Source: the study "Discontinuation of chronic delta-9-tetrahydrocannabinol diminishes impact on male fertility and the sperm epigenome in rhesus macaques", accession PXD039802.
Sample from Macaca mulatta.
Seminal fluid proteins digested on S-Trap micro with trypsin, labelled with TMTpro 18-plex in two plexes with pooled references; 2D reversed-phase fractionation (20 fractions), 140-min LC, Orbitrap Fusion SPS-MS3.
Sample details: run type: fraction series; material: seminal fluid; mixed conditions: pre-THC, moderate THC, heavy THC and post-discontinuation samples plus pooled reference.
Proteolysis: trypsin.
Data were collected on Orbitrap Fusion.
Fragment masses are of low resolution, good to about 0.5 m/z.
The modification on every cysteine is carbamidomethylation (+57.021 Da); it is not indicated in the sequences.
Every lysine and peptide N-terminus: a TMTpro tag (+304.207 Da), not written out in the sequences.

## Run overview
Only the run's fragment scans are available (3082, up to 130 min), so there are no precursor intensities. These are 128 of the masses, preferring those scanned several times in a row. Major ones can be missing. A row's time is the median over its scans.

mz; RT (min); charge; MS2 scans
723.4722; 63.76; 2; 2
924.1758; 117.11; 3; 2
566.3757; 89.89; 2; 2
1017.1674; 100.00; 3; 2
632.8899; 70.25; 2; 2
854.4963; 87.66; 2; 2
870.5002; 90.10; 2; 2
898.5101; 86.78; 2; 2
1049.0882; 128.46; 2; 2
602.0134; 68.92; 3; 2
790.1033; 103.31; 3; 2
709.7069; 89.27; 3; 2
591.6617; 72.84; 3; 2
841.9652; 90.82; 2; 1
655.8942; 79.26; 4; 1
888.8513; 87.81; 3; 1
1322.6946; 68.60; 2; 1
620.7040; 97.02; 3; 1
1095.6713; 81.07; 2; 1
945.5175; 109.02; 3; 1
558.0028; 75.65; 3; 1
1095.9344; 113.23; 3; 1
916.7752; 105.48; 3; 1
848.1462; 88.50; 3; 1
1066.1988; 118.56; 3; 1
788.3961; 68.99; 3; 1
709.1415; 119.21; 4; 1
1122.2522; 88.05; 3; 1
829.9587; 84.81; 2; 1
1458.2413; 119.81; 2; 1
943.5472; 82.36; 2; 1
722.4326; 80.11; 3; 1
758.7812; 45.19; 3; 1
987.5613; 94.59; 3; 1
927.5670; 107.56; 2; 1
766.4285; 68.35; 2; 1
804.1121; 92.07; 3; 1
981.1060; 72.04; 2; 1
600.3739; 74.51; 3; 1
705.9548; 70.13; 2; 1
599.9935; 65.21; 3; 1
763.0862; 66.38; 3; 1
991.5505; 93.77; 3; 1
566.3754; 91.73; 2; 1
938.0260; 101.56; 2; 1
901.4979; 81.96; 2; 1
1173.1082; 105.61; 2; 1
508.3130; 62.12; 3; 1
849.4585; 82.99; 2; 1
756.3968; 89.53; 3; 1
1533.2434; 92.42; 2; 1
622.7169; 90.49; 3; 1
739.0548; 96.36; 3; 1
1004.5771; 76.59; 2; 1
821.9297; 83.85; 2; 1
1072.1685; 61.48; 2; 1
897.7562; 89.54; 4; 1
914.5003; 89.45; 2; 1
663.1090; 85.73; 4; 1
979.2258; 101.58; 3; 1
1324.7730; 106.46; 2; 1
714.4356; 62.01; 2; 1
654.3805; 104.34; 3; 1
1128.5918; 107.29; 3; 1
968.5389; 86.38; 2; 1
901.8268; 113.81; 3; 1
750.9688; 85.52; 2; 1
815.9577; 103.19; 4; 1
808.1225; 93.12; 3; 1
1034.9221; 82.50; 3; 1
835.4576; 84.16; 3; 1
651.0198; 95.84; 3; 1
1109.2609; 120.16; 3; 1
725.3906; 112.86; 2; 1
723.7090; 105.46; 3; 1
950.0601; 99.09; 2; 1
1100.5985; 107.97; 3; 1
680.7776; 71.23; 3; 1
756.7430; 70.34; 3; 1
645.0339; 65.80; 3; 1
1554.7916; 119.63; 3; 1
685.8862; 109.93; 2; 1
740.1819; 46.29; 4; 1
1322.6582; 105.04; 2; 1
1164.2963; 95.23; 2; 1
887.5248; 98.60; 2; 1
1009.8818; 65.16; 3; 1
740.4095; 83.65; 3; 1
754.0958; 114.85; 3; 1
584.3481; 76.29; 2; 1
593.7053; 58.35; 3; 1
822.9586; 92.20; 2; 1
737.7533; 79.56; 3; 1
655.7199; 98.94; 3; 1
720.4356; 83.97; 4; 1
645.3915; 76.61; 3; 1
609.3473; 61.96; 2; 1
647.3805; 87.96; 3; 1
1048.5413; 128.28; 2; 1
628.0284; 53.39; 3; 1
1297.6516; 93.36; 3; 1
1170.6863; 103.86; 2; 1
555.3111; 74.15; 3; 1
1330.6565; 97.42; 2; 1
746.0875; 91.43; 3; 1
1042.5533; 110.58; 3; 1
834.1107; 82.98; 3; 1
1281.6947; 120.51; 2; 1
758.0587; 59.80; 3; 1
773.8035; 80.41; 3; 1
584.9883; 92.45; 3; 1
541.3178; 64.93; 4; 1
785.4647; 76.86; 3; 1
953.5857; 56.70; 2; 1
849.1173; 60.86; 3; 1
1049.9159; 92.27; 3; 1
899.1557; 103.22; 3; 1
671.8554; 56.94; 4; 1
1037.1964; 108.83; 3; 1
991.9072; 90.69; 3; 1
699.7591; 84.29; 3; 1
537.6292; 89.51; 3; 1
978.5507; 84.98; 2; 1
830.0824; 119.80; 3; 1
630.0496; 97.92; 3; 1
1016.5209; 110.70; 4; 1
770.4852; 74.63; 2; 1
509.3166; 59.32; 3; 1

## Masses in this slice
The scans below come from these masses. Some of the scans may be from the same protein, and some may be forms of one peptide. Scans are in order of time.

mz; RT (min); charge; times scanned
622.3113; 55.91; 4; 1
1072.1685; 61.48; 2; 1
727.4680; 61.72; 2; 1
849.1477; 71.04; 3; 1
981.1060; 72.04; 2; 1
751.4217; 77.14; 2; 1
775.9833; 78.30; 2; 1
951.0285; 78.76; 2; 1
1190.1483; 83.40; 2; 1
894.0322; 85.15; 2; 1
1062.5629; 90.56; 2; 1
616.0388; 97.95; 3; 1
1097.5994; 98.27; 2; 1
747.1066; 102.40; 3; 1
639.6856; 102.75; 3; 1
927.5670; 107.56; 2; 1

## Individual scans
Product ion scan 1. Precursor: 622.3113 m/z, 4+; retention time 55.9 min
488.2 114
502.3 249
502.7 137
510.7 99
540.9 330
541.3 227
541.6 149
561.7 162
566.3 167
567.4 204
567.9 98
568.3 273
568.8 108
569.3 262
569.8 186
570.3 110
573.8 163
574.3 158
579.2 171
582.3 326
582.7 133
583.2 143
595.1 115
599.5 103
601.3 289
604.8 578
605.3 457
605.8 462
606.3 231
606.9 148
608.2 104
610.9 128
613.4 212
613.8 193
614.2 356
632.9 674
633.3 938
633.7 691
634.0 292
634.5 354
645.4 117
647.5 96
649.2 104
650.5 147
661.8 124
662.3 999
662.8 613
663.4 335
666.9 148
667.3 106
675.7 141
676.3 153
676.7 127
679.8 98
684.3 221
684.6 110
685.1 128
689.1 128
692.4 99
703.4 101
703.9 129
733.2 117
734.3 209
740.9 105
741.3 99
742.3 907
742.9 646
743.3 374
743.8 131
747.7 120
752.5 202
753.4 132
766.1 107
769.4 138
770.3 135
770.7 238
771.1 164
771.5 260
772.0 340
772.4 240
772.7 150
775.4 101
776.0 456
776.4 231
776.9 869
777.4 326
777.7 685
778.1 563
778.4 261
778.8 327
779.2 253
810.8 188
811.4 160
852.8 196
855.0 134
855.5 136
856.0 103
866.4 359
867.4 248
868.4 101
Ions assigned: [(566.3, "b2"), (662.3, "y9^2+"), (742.3, "y10^2+"), (866.4, "b4"), (867.4, "b4 isotope")]
Top hit: FNWNHCGEMAPACKR
Certainty: probable, 95%
Other candidates: n/a
Protein: Folate receptor alpha (FOLR1, F7BP60)

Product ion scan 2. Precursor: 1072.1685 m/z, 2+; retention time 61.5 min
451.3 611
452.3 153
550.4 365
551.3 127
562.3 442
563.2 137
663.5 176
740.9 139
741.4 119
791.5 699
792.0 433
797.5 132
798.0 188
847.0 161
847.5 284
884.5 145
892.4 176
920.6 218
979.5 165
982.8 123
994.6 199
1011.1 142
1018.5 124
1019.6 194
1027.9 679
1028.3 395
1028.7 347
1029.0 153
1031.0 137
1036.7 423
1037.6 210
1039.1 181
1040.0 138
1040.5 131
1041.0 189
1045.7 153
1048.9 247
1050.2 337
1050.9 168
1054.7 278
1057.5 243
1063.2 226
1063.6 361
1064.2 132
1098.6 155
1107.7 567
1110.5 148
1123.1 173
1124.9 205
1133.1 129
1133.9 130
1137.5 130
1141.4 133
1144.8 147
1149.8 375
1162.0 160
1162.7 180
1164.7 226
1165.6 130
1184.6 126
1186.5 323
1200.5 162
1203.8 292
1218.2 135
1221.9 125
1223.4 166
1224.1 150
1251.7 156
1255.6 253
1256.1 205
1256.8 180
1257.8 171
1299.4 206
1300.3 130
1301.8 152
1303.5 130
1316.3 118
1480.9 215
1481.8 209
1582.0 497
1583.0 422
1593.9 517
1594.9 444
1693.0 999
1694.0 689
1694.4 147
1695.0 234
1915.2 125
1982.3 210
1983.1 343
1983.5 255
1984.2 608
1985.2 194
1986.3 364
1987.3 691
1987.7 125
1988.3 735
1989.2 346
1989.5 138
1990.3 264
Ions assigned: [(451.3, "y1"), (452.3, "y1 isotope"), (550.4, "y2"), (551.3, "y2 isotope"), (562.3, "b3"), (563.2, "b3 isotope"), (663.5, "y3"), (791.5, "y4"), (792.0, "y9^2+"), (847.0, "b11^2+"), (884.5, "y11^2+"), (892.4, "y5"), (979.5, "y6"), (994.6, "b4"), (1019.6, "y7-NH3"), (1036.7, "y7"), (1037.6, "y7 isotope"), (1063.6, "precursor-H2O^2+"), (1107.7, "b5"), (1149.8, "y8"), (1164.7, "b6"), (1165.6, "b6 isotope"), (1251.7, "b7"), (1480.9, "b9"), (1481.8, "b9 isotope"), (1582.0, "y9"), (1583.0, "y9 isotope"), (1593.9, "b10"), (1594.9, "b10 isotope"), (1693.0, "b11"), (1694.0, "b11 isotope")]
Top hit: AADKLGSTQIVK
Certainty: secure, 99%
Other candidates: n/a
Protein: BPI fold-containing family B member 1 (BPIFB1, A0A5F8A3R2)

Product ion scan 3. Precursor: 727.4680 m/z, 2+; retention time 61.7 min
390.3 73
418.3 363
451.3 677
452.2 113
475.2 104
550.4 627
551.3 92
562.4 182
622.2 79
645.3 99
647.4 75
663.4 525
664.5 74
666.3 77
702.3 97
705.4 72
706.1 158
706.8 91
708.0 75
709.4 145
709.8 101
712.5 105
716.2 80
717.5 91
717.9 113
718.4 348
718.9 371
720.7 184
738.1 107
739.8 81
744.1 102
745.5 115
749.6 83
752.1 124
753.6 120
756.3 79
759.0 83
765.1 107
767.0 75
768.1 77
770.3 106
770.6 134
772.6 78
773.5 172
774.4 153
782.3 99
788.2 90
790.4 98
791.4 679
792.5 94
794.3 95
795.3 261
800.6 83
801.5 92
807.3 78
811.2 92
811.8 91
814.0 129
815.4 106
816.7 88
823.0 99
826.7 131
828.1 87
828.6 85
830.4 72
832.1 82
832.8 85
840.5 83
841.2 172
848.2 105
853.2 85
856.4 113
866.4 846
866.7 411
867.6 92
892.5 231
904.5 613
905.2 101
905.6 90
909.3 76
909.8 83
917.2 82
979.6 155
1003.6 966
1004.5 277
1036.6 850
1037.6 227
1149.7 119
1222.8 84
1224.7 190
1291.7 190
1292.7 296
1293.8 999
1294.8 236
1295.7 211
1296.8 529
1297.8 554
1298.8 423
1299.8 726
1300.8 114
Relative to scan 2, the neutral mass is about 689.40 Da lighter. The peaks in common include that scan's y1, y2, y5, y6 and y7. Moved by the same mass: scan 2's b5 to 418.3 (b1 here), b6 to 475.2 (b2 here), b7 to 562.4 (b3 here), b10 to 904.5 (b6 here), b11 to 1003.6 (b7 here).
Ions assigned: [(390.3, "a1"), (418.3, "b1"), (451.3, "y1"), (452.2, "y1 isotope"), (475.2, "b2"), (550.4, "y2"), (551.3, "y2 isotope"), (562.4, "b3"), (645.3, "b4-H2O or y3-H2O"), (663.4, "y3 or b4"), (718.9, "precursor-H2O^2+"), (773.5, "b5-H2O or y4-H2O"), (791.4, "y4 or b5"), (892.5, "y5"), (904.5, "b6"), (979.6, "y6"), (1003.6, "b7"), (1004.5, "b7 isotope"), (1036.6, "y7"), (1037.6, "y7 isotope")]
Top hit: LGSTQIVK
Certainty: secure, 99%
Other candidates: n/a
Protein: BPI fold-containing family B member 1 (BPIFB1, A0A5F8A3R2)

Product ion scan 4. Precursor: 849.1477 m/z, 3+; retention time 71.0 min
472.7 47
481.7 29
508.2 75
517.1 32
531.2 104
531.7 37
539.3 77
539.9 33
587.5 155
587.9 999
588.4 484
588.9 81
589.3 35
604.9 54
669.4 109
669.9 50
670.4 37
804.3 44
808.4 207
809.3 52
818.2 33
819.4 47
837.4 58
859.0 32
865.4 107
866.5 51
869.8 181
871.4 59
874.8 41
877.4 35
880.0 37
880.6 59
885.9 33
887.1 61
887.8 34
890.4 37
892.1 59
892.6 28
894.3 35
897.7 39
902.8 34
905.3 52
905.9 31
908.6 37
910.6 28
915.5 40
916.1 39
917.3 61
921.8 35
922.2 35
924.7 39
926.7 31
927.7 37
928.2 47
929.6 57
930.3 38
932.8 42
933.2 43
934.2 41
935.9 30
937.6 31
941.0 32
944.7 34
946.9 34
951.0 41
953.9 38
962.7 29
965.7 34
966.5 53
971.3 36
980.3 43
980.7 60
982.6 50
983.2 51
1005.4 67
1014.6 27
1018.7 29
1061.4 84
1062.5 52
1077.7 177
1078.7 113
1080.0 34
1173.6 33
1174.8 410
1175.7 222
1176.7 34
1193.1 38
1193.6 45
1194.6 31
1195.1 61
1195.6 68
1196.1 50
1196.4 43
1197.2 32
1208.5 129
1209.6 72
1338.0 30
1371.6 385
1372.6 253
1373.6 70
Ions assigned: [(531.2, "b7^2+"), (587.9, "y5^2+"), (669.4, "y6^2+"), (808.4, "b4"), (809.3, "b4 isotope"), (865.4, "b5"), (866.5, "b5 isotope"), (869.8, "y10^2+"), (980.7, "y3"), (1061.4, "b7"), (1062.5, "b7 isotope"), (1077.7, "y4"), (1078.7, "y4 isotope"), (1174.8, "y5"), (1175.7, "y5 isotope"), (1208.5, "b8"), (1209.6, "b8 isotope"), (1371.6, "b9"), (1372.6, "b9 isotope")]
Top hit: VCEDGPVFYPPPKK
Certainty: secure, 99%
Other candidates: n/a
Protein: Ribonuclease T2 (RNASET2, F7ASF6)

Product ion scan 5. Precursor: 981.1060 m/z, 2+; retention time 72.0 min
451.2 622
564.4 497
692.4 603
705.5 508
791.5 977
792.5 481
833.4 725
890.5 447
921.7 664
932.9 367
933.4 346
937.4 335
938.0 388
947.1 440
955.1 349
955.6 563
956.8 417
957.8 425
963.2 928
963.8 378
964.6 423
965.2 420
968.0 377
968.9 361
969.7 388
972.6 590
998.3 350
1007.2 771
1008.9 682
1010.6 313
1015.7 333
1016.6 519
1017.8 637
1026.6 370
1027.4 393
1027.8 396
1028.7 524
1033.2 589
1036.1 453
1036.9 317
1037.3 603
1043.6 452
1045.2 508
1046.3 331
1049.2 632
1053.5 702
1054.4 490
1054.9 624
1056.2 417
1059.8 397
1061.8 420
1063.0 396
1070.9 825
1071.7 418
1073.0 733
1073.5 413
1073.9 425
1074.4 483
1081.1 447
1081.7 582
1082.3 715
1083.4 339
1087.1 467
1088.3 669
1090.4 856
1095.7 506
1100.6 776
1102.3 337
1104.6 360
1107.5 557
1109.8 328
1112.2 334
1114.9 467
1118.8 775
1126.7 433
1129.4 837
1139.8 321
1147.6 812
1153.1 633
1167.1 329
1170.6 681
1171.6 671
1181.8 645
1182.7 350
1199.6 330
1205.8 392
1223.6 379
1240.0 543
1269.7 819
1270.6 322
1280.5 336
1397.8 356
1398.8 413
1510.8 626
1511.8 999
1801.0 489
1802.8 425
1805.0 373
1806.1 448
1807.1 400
Ions assigned: [(451.2, "y1"), (564.4, "y2 or a3"), (692.4, "y3"), (705.5, "b4"), (791.5, "y4"), (792.5, "y4 isotope"), (833.4, "b5"), (890.5, "y5"), (1170.6, "b8"), (1269.7, "b9"), (1270.6, "b9 isotope"), (1397.8, "b10"), (1510.8, "b11")]
Top hit: LSSLQTHVVQLK
Certainty: secure, 99%
Other candidates: n/a
Protein: Ig-like domain-containing protein (LOC717432, A0A5F8A179)

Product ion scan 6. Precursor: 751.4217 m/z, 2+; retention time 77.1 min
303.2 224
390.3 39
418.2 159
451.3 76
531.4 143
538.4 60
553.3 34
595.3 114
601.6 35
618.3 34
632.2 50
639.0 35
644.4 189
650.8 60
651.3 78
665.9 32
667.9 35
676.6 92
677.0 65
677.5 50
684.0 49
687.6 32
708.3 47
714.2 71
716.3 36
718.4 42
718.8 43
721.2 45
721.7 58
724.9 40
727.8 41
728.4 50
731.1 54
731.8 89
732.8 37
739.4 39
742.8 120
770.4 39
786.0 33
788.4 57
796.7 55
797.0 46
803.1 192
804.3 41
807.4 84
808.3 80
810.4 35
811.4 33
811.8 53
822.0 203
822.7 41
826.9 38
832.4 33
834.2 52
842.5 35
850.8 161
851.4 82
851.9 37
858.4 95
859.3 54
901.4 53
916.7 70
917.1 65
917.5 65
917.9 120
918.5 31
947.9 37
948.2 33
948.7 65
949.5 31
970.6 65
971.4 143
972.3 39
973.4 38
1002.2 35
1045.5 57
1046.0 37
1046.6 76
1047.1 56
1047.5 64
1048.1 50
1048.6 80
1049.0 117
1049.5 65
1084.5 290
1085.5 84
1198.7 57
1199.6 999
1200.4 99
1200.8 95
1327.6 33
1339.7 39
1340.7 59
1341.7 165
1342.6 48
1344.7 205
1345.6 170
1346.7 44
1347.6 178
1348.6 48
Ions assigned: [(303.2, "y2"), (390.3, "a1"), (418.2, "y3 or b1"), (531.4, "b2"), (644.4, "b3"), (807.4, "b4"), (858.4, "y6"), (859.3, "y6 isotope"), (970.6, "b5"), (971.4, "y7"), (972.3, "y7 isotope"), (1084.5, "y8"), (1085.5, "y8 isotope"), (1199.6, "b7"), (1200.4, "b7 isotope")]
Top hit: LLIYYNDQR
Certainty: secure, 99%
Other candidates: n/a
Protein: Ig-like domain-containing protein (A0A1D5R7D7)

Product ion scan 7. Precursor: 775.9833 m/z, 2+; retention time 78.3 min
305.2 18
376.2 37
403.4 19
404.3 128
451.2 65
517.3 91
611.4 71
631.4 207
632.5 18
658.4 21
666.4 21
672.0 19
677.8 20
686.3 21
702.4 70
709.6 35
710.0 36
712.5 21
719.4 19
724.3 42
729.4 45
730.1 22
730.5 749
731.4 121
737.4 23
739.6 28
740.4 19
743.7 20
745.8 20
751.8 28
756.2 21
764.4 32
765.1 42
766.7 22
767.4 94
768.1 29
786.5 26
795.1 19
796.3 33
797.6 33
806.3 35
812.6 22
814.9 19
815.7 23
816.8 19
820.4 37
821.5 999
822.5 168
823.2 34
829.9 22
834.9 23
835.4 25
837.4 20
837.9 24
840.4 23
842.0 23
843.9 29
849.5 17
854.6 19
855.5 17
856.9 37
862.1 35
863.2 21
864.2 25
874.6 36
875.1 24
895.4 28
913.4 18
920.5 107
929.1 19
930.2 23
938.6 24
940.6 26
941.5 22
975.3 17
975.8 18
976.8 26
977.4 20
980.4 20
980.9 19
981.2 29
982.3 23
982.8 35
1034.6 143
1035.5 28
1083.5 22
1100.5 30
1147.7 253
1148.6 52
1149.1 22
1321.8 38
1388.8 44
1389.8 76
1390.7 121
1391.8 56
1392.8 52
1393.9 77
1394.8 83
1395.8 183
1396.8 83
Ions assigned: [(376.2, "a1"), (404.3, "b1"), (451.2, "y1"), (517.3, "b2"), (611.4, "y2"), (631.4, "b3"), (632.5, "b3 isotope"), (712.5, "b4-H2O"), (730.5, "b4"), (731.4, "b4 isotope"), (821.5, "y4"), (822.5, "y4 isotope"), (920.5, "y5"), (940.6, "b6"), (1034.6, "y6"), (1035.5, "y6 isotope"), (1083.5, "b7-NH3"), (1147.7, "y7"), (1148.6, "y7 isotope")]
Top hit: VLNVPLCK
Certainty: secure, 99%
Other candidates: n/a
Protein: Folate receptor alpha (FOLR1, F7BP60)

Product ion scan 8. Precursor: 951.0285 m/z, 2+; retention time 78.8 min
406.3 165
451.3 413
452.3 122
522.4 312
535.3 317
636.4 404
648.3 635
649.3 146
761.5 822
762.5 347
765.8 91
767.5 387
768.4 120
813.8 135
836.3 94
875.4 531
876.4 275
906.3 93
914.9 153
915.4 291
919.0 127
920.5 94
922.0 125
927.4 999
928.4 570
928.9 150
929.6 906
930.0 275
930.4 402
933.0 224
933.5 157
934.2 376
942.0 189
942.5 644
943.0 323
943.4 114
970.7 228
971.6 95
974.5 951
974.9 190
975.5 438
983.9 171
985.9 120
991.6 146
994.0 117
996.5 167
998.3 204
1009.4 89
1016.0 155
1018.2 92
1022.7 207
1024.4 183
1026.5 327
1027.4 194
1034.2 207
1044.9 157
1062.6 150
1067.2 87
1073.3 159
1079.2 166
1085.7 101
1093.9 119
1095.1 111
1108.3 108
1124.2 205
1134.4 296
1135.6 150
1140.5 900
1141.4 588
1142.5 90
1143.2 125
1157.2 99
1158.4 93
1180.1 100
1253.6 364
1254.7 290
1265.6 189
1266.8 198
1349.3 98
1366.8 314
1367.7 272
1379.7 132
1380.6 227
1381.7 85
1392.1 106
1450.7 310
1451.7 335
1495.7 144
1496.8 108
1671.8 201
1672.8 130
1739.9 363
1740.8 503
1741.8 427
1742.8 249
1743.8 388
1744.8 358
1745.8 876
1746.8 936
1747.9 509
Ions assigned: [(406.3, "b1"), (451.3, "y1"), (452.3, "y1 isotope"), (522.4, "y2"), (535.3, "b2"), (636.4, "y3"), (648.3, "b3"), (649.3, "b3 isotope"), (761.5, "b4"), (762.5, "b4 isotope"), (767.5, "y4"), (768.4, "y4 isotope"), (875.4, "b5"), (876.4, "b5 isotope"), (927.4, "y5"), (928.4, "y5 isotope"), (942.0, "precursor-H2O^2+"), (974.5, "b6"), (1026.5, "y6"), (1027.4, "y6 isotope"), (1140.5, "y7"), (1141.4, "y7 isotope"), (1253.6, "y8"), (1254.7, "y8 isotope"), (1265.6, "b8"), (1366.8, "y9"), (1367.7, "y9 isotope"), (1379.7, "b9"), (1450.7, "b10"), (1451.7, "b10 isotope"), (1495.7, "y10"), (1496.8, "y10 isotope")]
Top hit: TELLNVCMNAK
Certainty: secure, 99%
Other candidates: n/a
Protein: Folate receptor alpha (FOLR1, F7BP60)

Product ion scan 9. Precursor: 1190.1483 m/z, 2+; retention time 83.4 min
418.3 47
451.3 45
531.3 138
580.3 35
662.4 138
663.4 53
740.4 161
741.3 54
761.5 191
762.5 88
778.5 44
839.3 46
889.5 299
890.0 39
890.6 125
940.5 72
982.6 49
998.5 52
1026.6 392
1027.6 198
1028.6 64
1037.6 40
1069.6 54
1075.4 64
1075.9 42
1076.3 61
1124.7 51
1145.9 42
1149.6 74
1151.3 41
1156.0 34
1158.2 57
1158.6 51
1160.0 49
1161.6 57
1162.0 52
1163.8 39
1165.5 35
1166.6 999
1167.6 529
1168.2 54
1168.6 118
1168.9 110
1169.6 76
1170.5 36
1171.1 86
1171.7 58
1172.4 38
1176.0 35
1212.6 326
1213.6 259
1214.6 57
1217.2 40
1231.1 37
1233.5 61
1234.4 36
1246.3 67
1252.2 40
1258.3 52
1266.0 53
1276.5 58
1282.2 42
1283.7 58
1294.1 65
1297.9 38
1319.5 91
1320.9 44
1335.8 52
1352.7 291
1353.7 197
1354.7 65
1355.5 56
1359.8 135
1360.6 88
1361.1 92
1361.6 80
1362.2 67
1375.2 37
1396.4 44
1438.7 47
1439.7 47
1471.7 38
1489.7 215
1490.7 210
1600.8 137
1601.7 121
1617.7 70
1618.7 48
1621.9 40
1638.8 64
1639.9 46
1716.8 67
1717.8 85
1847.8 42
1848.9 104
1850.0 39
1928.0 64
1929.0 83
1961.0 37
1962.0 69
Ions assigned: [(418.3, "b1"), (451.3, "y1"), (531.3, "b2"), (580.3, "y2"), (662.4, "b3"), (663.4, "b3 isotope"), (740.4, "y3"), (741.3, "y3 isotope"), (761.5, "b4"), (762.5, "b4 isotope"), (839.3, "y4"), (889.5, "b5"), (940.5, "y5"), (998.5, "a6"), (1026.6, "b6"), (1027.6, "b6 isotope"), (1069.6, "y6"), (1149.6, "y7-NH3"), (1166.6, "y7"), (1167.6, "y7 isotope"), (1212.6, "b7"), (1213.6, "b7 isotope"), (1352.7, "y8"), (1353.7, "y8 isotope"), (1438.7, "b9"), (1439.7, "b9 isotope"), (1471.7, "y9-H2O"), (1489.7, "y9"), (1490.7, "y9 isotope"), (1600.8, "y10-NH3"), (1601.7, "y10-NH3 isotope"), (1617.7, "y10"), (1618.7, "y10 isotope"), (1621.9, "b11-NH3"), (1638.8, "b11"), (1639.9, "b11 isotope"), (1716.8, "y11"), (1717.8, "y11 isotope"), (1847.8, "y12"), (1928.0, "b13"), (1929.0, "b13 isotope"), (1961.0, "y13")]
Top hit: LIMVQHWPETVCEK at M+1
Certainty: secure, 98%
Other candidates: n/a
Protein: Ribonuclease T2 (RNASET2, F7ASF6)

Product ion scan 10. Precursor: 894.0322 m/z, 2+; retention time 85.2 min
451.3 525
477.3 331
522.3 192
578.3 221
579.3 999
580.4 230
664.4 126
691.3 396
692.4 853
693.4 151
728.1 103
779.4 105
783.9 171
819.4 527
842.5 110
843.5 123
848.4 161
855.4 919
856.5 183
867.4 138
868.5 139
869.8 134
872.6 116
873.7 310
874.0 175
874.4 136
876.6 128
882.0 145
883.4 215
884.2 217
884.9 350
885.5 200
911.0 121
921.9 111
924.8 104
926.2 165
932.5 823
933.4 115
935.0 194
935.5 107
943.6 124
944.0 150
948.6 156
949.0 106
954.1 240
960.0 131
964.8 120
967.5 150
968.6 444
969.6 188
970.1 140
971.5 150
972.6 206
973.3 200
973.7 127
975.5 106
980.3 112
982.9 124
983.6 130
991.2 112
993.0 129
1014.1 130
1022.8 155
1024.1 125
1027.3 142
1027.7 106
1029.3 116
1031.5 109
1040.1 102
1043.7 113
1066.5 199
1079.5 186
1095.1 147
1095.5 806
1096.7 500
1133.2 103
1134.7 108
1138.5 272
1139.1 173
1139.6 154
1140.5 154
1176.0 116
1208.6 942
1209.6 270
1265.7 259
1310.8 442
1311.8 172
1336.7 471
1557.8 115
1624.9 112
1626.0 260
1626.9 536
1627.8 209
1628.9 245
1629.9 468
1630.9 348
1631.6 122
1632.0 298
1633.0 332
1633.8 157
Ions assigned: [(451.3, "y1"), (477.3, "b2"), (522.3, "y2"), (578.3, "b3"), (579.3, "y3"), (580.4, "y3 isotope"), (691.3, "b4"), (692.4, "y4"), (693.4, "y4 isotope"), (819.4, "b5"), (855.4, "y5"), (856.5, "y5 isotope"), (884.9, "precursor-H2O^2+"), (932.5, "b6"), (933.4, "b6 isotope"), (968.6, "y6"), (969.6, "y6 isotope"), (1095.5, "b7"), (1096.7, "y7"), (1208.6, "b8"), (1265.7, "b9"), (1310.8, "y9"), (1311.8, "y9 isotope"), (1336.7, "b10")]
Top hit: GDTIQLYLGAK
Certainty: secure, 99%
Other candidates: n/a
Protein: BPI fold-containing family B member 1 (BPIFB1, A0A5F8A3R2)

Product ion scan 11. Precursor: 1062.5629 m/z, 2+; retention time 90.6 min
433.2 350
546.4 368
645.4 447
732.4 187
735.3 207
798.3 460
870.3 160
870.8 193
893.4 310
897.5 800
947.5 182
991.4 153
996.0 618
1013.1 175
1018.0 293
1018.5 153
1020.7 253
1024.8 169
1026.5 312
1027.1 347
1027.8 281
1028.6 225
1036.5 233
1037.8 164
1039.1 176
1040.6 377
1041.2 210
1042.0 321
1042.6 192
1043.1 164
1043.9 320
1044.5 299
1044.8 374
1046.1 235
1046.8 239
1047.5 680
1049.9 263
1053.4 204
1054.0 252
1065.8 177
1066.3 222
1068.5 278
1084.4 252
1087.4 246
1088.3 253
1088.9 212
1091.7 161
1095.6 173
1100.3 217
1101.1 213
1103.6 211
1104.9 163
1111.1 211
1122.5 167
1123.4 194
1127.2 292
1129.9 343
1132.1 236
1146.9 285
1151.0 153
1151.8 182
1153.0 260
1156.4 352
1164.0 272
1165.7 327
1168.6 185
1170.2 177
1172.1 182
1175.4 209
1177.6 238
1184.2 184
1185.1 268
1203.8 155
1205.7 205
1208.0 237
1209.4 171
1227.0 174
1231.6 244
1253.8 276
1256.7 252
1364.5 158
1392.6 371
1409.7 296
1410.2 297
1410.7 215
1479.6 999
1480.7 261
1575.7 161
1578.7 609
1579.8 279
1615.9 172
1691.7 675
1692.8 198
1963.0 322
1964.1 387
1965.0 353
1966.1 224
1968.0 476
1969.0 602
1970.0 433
Ions assigned: [(433.2, "b1"), (546.4, "b2"), (645.4, "b3"), (732.4, "b4"), (735.3, "y5"), (893.4, "y7"), (947.5, "b6"), (1044.5, "b7-NH3"), (1053.4, "precursor-H2O^2+"), (1177.6, "y10"), (1231.6, "b9"), (1392.6, "y12"), (1479.6, "y13"), (1480.7, "y13 isotope"), (1575.7, "b12"), (1578.7, "y14"), (1579.8, "y14 isotope"), (1691.7, "y15"), (1692.8, "y15 isotope")]
Top hit: QIVSSQNGLSAWTSWR
Certainty: secure, 99%
Other candidates: n/a
Protein: Lysozyme E (SPACA5, F7FWH5)

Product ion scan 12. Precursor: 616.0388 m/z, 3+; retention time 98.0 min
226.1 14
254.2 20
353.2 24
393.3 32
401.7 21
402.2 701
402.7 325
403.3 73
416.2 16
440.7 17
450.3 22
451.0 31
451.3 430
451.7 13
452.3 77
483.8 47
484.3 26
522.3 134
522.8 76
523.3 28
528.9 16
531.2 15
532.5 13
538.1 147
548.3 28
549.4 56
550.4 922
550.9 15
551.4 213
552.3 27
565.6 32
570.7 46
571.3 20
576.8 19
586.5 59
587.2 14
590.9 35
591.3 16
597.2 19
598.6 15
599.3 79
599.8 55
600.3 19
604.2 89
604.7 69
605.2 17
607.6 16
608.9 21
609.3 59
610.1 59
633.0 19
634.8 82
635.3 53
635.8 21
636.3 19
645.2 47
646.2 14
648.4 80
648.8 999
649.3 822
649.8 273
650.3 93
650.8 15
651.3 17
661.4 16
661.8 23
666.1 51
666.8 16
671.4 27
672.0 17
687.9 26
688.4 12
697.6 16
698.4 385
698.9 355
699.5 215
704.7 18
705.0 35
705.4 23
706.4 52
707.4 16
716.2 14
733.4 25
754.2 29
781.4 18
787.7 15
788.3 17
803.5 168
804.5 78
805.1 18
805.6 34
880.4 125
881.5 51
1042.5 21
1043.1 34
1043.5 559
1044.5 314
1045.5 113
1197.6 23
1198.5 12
Ions assigned: none
Top hit: unidentified

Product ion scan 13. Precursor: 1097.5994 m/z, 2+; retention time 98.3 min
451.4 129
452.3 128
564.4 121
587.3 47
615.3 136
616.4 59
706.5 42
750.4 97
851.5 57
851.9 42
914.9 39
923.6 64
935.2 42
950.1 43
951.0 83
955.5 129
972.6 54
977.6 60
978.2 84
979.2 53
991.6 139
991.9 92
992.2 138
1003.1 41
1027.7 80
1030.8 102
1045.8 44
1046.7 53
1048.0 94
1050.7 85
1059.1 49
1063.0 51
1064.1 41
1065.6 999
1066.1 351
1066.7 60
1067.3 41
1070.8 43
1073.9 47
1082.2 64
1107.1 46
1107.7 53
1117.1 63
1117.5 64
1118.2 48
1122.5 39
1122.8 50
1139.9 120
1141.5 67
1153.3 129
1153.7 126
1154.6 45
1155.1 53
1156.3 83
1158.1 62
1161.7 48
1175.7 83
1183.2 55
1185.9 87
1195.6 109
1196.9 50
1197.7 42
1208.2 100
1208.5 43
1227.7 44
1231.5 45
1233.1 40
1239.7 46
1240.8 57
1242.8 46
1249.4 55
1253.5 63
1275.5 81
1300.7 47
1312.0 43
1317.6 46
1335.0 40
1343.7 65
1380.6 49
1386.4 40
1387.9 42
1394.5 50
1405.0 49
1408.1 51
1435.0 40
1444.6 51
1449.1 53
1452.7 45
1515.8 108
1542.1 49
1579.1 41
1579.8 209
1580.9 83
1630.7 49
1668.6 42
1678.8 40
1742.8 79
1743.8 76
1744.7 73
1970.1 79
Ions assigned: [(451.4, "y1"), (452.3, "b1"), (564.4, "y2"), (587.3, "a2"), (615.3, "b2"), (616.4, "b2 isotope"), (750.4, "y3"), (851.5, "y4"), (955.5, "b5"), (1239.7, "y7"), (1343.7, "b8"), (1444.6, "b9"), (1579.8, "y10"), (1580.9, "y10 isotope"), (1630.7, "b10")]
Top hit: FYPQDM[Oxidation]QLTWLK
Certainty: probable, 90%
Other candidates: n/a
Protein: Ig-like domain-containing protein (LOC717432, A0A5F8A179)

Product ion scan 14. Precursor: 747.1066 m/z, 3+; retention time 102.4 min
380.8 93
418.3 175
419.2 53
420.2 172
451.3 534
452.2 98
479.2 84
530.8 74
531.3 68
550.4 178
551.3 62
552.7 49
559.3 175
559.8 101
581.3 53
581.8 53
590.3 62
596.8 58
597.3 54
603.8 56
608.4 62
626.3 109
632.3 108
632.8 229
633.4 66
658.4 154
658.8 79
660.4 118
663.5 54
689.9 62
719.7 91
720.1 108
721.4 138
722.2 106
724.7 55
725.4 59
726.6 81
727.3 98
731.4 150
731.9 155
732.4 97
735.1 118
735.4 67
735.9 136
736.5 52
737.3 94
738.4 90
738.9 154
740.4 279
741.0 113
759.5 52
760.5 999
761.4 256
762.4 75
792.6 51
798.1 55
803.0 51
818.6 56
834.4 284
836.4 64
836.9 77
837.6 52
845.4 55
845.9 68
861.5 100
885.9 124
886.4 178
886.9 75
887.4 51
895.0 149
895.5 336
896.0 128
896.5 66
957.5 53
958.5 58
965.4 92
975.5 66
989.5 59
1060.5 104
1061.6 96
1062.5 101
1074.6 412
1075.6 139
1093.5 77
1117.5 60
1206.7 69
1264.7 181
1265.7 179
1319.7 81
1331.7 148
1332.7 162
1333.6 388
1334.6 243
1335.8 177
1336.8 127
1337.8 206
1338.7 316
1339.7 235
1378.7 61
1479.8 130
Ions assigned: [(380.8, "y4^2+"), (418.3, "b1"), (419.2, "b1 isotope"), (451.3, "y1"), (452.2, "y1 isotope"), (530.8, "b7^2+"), (550.4, "y2"), (551.3, "y2 isotope"), (559.3, "b8^2+"), (590.3, "y8^2+"), (632.8, "b9^2+"), (663.5, "y3"), (689.9, "b10^2+"), (725.4, "b4-H2O"), (731.4, "b11-H2O^2+"), (760.5, "y4"), (761.4, "y4 isotope"), (836.4, "b13-H2O^2+"), (845.4, "b13^2+"), (861.5, "y5"), (895.5, "b14^2+"), (957.5, "y6-H2O"), (958.5, "y6-NH3"), (975.5, "y6"), (989.5, "b6"), (1060.5, "b7"), (1117.5, "b8"), (1264.7, "b9"), (1265.7, "b9 isotope"), (1378.7, "b10"), (1479.8, "b11")]
Top hit: IPLDM[Oxidation]VAGFNTPLVK
Certainty: probable, 95%
Other candidates: n/a
Protein: BPI fold-containing family B member 1 (BPIFB1, A0A5F8A3R2)

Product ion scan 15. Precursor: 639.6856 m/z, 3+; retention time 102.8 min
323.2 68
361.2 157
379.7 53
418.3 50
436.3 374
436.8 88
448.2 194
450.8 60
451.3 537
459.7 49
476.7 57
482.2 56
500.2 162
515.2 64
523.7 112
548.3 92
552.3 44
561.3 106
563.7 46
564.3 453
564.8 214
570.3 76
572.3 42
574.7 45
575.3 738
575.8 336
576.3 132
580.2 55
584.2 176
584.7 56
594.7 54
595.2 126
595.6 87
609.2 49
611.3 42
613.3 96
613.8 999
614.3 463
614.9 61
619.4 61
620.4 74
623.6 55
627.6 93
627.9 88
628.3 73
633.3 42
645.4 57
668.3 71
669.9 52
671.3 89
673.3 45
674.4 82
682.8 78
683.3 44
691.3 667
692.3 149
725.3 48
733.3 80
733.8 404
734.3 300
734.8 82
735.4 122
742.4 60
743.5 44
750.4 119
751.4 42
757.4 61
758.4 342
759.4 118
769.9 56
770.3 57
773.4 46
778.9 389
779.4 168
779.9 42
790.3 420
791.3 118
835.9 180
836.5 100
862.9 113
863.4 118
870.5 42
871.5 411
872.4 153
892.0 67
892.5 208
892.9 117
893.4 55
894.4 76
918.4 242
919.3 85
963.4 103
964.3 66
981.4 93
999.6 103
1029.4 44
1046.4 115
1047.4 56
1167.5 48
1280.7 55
Ions assigned: [(361.2, "y2"), (418.3, "b1"), (436.3, "b5^2+"), (448.2, "y3"), (459.7, "y7^2+"), (500.2, "b6^2+"), (523.7, "y8^2+"), (564.3, "b7^2+"), (572.3, "b3"), (576.3, "y4"), (580.2, "y9^2+"), (613.8, "b8^2+"), (671.3, "b9^2+"), (691.3, "y5"), (692.3, "y5 isotope"), (750.4, "y12^2+"), (758.4, "b4"), (759.4, "b4 isotope"), (778.9, "b11^2+"), (790.3, "y6"), (791.3, "y6 isotope"), (862.9, "b12-H2O^2+"), (871.5, "b5"), (872.4, "b5 isotope"), (918.4, "y7"), (919.3, "y7 isotope"), (999.6, "b6"), (1046.4, "y8"), (1047.4, "y8 isotope")]
Top hit: LGPWIQQVDQSWR
Certainty: secure, 99%
Other candidates: n/a
Protein: Folate receptor alpha (FOLR1, F7BP60)

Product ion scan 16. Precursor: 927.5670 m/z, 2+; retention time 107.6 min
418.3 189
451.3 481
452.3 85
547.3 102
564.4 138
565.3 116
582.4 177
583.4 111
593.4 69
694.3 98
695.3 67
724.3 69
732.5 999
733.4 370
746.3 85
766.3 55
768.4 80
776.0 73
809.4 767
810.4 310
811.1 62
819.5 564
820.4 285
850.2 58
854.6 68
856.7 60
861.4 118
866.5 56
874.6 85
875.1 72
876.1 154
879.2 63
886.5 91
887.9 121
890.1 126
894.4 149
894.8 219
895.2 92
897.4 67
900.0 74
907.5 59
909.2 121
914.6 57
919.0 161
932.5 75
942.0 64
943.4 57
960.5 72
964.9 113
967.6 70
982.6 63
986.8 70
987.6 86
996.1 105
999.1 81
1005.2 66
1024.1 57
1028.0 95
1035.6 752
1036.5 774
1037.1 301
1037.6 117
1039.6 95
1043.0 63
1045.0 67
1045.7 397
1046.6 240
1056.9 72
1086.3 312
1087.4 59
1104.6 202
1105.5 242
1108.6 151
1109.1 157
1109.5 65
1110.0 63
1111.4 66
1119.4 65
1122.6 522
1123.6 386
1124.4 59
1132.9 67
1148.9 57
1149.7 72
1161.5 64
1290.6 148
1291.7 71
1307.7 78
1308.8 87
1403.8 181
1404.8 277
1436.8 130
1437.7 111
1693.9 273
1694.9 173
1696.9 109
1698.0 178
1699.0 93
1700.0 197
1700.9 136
Ions assigned: [(418.3, "b1"), (451.3, "y1"), (452.3, "y1 isotope"), (547.3, "b2"), (564.4, "y2"), (694.3, "b3"), (732.5, "y4"), (733.4, "y4 isotope"), (809.4, "b4"), (810.4, "b4 isotope"), (819.5, "y5"), (820.4, "y5 isotope"), (914.6, "y6-H2O"), (932.5, "y6"), (1035.6, "b6"), (1045.7, "y7"), (1046.6, "y7 isotope"), (1104.6, "b7-H2O"), (1122.6, "b7"), (1123.6, "b7 isotope"), (1290.6, "b9"), (1291.7, "b9 isotope"), (1307.7, "y9"), (1403.8, "b10"), (1436.8, "y10"), (1437.7, "y10 isotope")]
Top hit: LEFDLLSPAIK
Certainty: secure, 99%
Other candidates: n/a
Protein: BPI fold-containing family B member 1 (BPIFB1, A0A5F8A3R2)

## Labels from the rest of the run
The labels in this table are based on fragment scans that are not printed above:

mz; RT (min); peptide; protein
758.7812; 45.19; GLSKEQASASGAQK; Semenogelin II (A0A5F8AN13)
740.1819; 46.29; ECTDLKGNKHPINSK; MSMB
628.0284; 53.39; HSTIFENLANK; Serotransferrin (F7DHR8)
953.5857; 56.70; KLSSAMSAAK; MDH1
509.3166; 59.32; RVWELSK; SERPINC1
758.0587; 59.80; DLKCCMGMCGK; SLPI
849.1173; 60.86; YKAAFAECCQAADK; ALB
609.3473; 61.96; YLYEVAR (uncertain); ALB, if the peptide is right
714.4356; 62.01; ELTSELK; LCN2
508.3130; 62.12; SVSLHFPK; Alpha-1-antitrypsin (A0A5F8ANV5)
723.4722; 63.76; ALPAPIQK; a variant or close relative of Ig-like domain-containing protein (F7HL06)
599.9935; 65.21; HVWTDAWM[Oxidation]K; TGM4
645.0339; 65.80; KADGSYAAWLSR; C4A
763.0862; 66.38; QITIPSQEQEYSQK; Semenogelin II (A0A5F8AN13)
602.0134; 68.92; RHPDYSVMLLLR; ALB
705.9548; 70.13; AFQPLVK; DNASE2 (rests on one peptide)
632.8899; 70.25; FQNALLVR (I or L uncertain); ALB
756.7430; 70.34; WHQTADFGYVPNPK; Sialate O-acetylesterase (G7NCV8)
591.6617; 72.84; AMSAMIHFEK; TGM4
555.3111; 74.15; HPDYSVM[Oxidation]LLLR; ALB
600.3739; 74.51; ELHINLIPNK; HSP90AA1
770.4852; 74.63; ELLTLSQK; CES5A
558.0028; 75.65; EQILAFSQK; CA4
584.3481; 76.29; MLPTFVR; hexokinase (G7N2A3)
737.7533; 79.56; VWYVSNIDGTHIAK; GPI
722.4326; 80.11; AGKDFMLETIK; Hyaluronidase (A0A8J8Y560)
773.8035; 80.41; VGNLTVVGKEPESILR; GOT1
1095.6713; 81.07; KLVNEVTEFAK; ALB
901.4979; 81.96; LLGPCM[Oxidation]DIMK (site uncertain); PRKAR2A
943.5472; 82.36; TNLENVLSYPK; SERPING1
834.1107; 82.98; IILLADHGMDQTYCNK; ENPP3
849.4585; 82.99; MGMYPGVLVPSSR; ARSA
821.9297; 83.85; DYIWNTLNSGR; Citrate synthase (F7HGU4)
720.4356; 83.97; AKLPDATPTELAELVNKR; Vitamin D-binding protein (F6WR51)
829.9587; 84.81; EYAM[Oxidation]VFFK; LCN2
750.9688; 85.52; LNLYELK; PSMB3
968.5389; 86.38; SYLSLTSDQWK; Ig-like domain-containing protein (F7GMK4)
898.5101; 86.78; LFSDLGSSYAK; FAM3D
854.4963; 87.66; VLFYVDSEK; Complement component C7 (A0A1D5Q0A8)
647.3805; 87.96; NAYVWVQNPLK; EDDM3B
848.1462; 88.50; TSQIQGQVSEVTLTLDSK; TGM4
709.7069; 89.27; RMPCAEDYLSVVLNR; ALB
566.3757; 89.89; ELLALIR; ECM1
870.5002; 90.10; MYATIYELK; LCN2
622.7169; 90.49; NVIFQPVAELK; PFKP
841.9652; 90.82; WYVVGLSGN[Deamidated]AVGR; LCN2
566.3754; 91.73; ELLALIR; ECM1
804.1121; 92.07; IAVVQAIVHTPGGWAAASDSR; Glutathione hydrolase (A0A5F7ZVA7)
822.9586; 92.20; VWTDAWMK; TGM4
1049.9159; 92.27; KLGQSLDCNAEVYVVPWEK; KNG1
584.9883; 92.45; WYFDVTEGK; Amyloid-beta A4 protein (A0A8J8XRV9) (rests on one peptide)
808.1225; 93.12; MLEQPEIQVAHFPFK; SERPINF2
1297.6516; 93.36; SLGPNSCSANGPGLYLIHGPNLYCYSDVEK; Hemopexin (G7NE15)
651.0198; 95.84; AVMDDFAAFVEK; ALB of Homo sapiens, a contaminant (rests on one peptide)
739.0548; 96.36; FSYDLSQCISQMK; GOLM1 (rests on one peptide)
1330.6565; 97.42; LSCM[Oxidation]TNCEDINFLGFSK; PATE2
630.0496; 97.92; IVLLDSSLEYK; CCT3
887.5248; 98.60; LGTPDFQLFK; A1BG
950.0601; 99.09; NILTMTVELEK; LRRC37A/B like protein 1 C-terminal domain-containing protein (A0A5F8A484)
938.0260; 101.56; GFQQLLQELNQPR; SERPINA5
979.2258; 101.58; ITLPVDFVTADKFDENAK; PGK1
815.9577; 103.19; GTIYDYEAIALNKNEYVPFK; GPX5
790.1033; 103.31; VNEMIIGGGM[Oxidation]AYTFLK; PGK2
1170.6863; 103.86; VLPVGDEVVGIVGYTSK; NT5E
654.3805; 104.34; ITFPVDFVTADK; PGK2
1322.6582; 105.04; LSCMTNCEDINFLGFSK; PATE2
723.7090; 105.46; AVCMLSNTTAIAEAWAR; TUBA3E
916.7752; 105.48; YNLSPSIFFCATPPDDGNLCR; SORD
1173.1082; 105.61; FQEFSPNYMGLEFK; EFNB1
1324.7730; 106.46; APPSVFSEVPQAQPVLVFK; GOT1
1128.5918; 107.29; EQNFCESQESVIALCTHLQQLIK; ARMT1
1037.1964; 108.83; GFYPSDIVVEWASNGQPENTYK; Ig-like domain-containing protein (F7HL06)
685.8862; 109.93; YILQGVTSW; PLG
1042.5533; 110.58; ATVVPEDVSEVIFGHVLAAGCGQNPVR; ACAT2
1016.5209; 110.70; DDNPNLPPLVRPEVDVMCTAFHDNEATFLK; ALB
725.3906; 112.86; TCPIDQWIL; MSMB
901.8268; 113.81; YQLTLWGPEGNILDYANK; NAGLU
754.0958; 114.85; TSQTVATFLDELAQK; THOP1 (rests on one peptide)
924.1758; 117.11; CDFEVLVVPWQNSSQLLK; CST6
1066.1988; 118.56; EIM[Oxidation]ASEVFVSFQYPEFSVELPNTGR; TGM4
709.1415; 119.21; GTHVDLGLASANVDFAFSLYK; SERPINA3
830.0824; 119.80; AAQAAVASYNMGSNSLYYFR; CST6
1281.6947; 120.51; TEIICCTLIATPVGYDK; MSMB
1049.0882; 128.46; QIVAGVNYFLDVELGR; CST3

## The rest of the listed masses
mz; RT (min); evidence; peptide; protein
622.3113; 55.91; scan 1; FNWNHCGEMAPACKR; FOLR1
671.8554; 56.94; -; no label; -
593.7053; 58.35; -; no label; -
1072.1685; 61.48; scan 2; AADKLGSTQIVK; BPIFB1
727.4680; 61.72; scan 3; LGSTQIVK; BPIFB1
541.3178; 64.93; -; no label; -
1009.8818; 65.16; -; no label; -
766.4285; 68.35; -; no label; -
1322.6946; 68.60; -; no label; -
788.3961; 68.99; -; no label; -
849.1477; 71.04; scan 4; VCEDGPVFYPPPKK; RNASET2
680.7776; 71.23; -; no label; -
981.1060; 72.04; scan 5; LSSLQTHVVQLK; Ig-like domain-containing protein (A0A5F8A179)
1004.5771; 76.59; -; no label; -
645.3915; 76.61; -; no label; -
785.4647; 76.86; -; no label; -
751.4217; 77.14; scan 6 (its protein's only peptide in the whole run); LLIYYNDQR; Ig-like domain-containing protein (A0A1D5R7D7) (rests on one peptide)
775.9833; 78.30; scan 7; VLNVPLCK; FOLR1
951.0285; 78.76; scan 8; TELLNVCMNAK; FOLR1
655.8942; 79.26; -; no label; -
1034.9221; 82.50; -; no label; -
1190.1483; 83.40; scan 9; LIMVQHWPETVCEK at M+1; RNASET2
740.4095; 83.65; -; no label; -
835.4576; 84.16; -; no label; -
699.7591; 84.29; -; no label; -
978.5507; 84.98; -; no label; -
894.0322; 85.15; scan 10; GDTIQLYLGAK; BPIFB1
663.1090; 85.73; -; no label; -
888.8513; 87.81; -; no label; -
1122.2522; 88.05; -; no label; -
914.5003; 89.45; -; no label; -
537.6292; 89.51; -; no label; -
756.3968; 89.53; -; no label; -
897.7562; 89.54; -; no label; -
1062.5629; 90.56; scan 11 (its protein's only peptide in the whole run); QIVSSQNGLSAWTSWR; SPACA5 (rests on one peptide)
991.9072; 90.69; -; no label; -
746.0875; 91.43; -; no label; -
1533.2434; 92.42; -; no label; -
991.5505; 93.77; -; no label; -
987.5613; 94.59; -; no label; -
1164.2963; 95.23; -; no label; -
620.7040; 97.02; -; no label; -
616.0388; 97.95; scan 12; no label; -
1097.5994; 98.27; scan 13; FYPQDM[Oxidation]QLTWLK; Ig-like domain-containing protein (A0A5F8A179)
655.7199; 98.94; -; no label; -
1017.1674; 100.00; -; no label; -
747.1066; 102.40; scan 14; IPLDM[Oxidation]VAGFNTPLVK; BPIFB1
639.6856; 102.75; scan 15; LGPWIQQVDQSWR; FOLR1
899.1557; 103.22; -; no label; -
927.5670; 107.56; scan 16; LEFDLLSPAIK; BPIFB1
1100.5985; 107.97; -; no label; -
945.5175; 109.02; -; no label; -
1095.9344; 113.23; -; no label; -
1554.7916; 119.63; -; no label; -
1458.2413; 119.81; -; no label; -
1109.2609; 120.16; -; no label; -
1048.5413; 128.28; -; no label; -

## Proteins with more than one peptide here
- Scans 1, 7, 8 and 15: 4 peptides of Folate receptor alpha (FOLR1, F7BP60). These scans cover residues 31-41, 84-98, 113-125 and 129-136 of its 257 residues.
- Scans 2, 3, 10, 14 and 16: 5 peptides of BPI fold-containing family B member 1 (BPIFB1, A0A5F8A3R2). These scans cover residues 159-173, 277-298 and 375-386 of its 531 residues.
- Scans 4 and 9: 2 peptides of Ribonuclease T2 (RNASET2, F7ASF6). These scans cover residues 37-50 and 240-253 of its 256 residues.
- Scans 5 and 13: 2 peptides of Ig-like domain-containing protein (LOC717432, A0A5F8A179). These scans cover residues 302-313 and 387-398 of its 467 residues.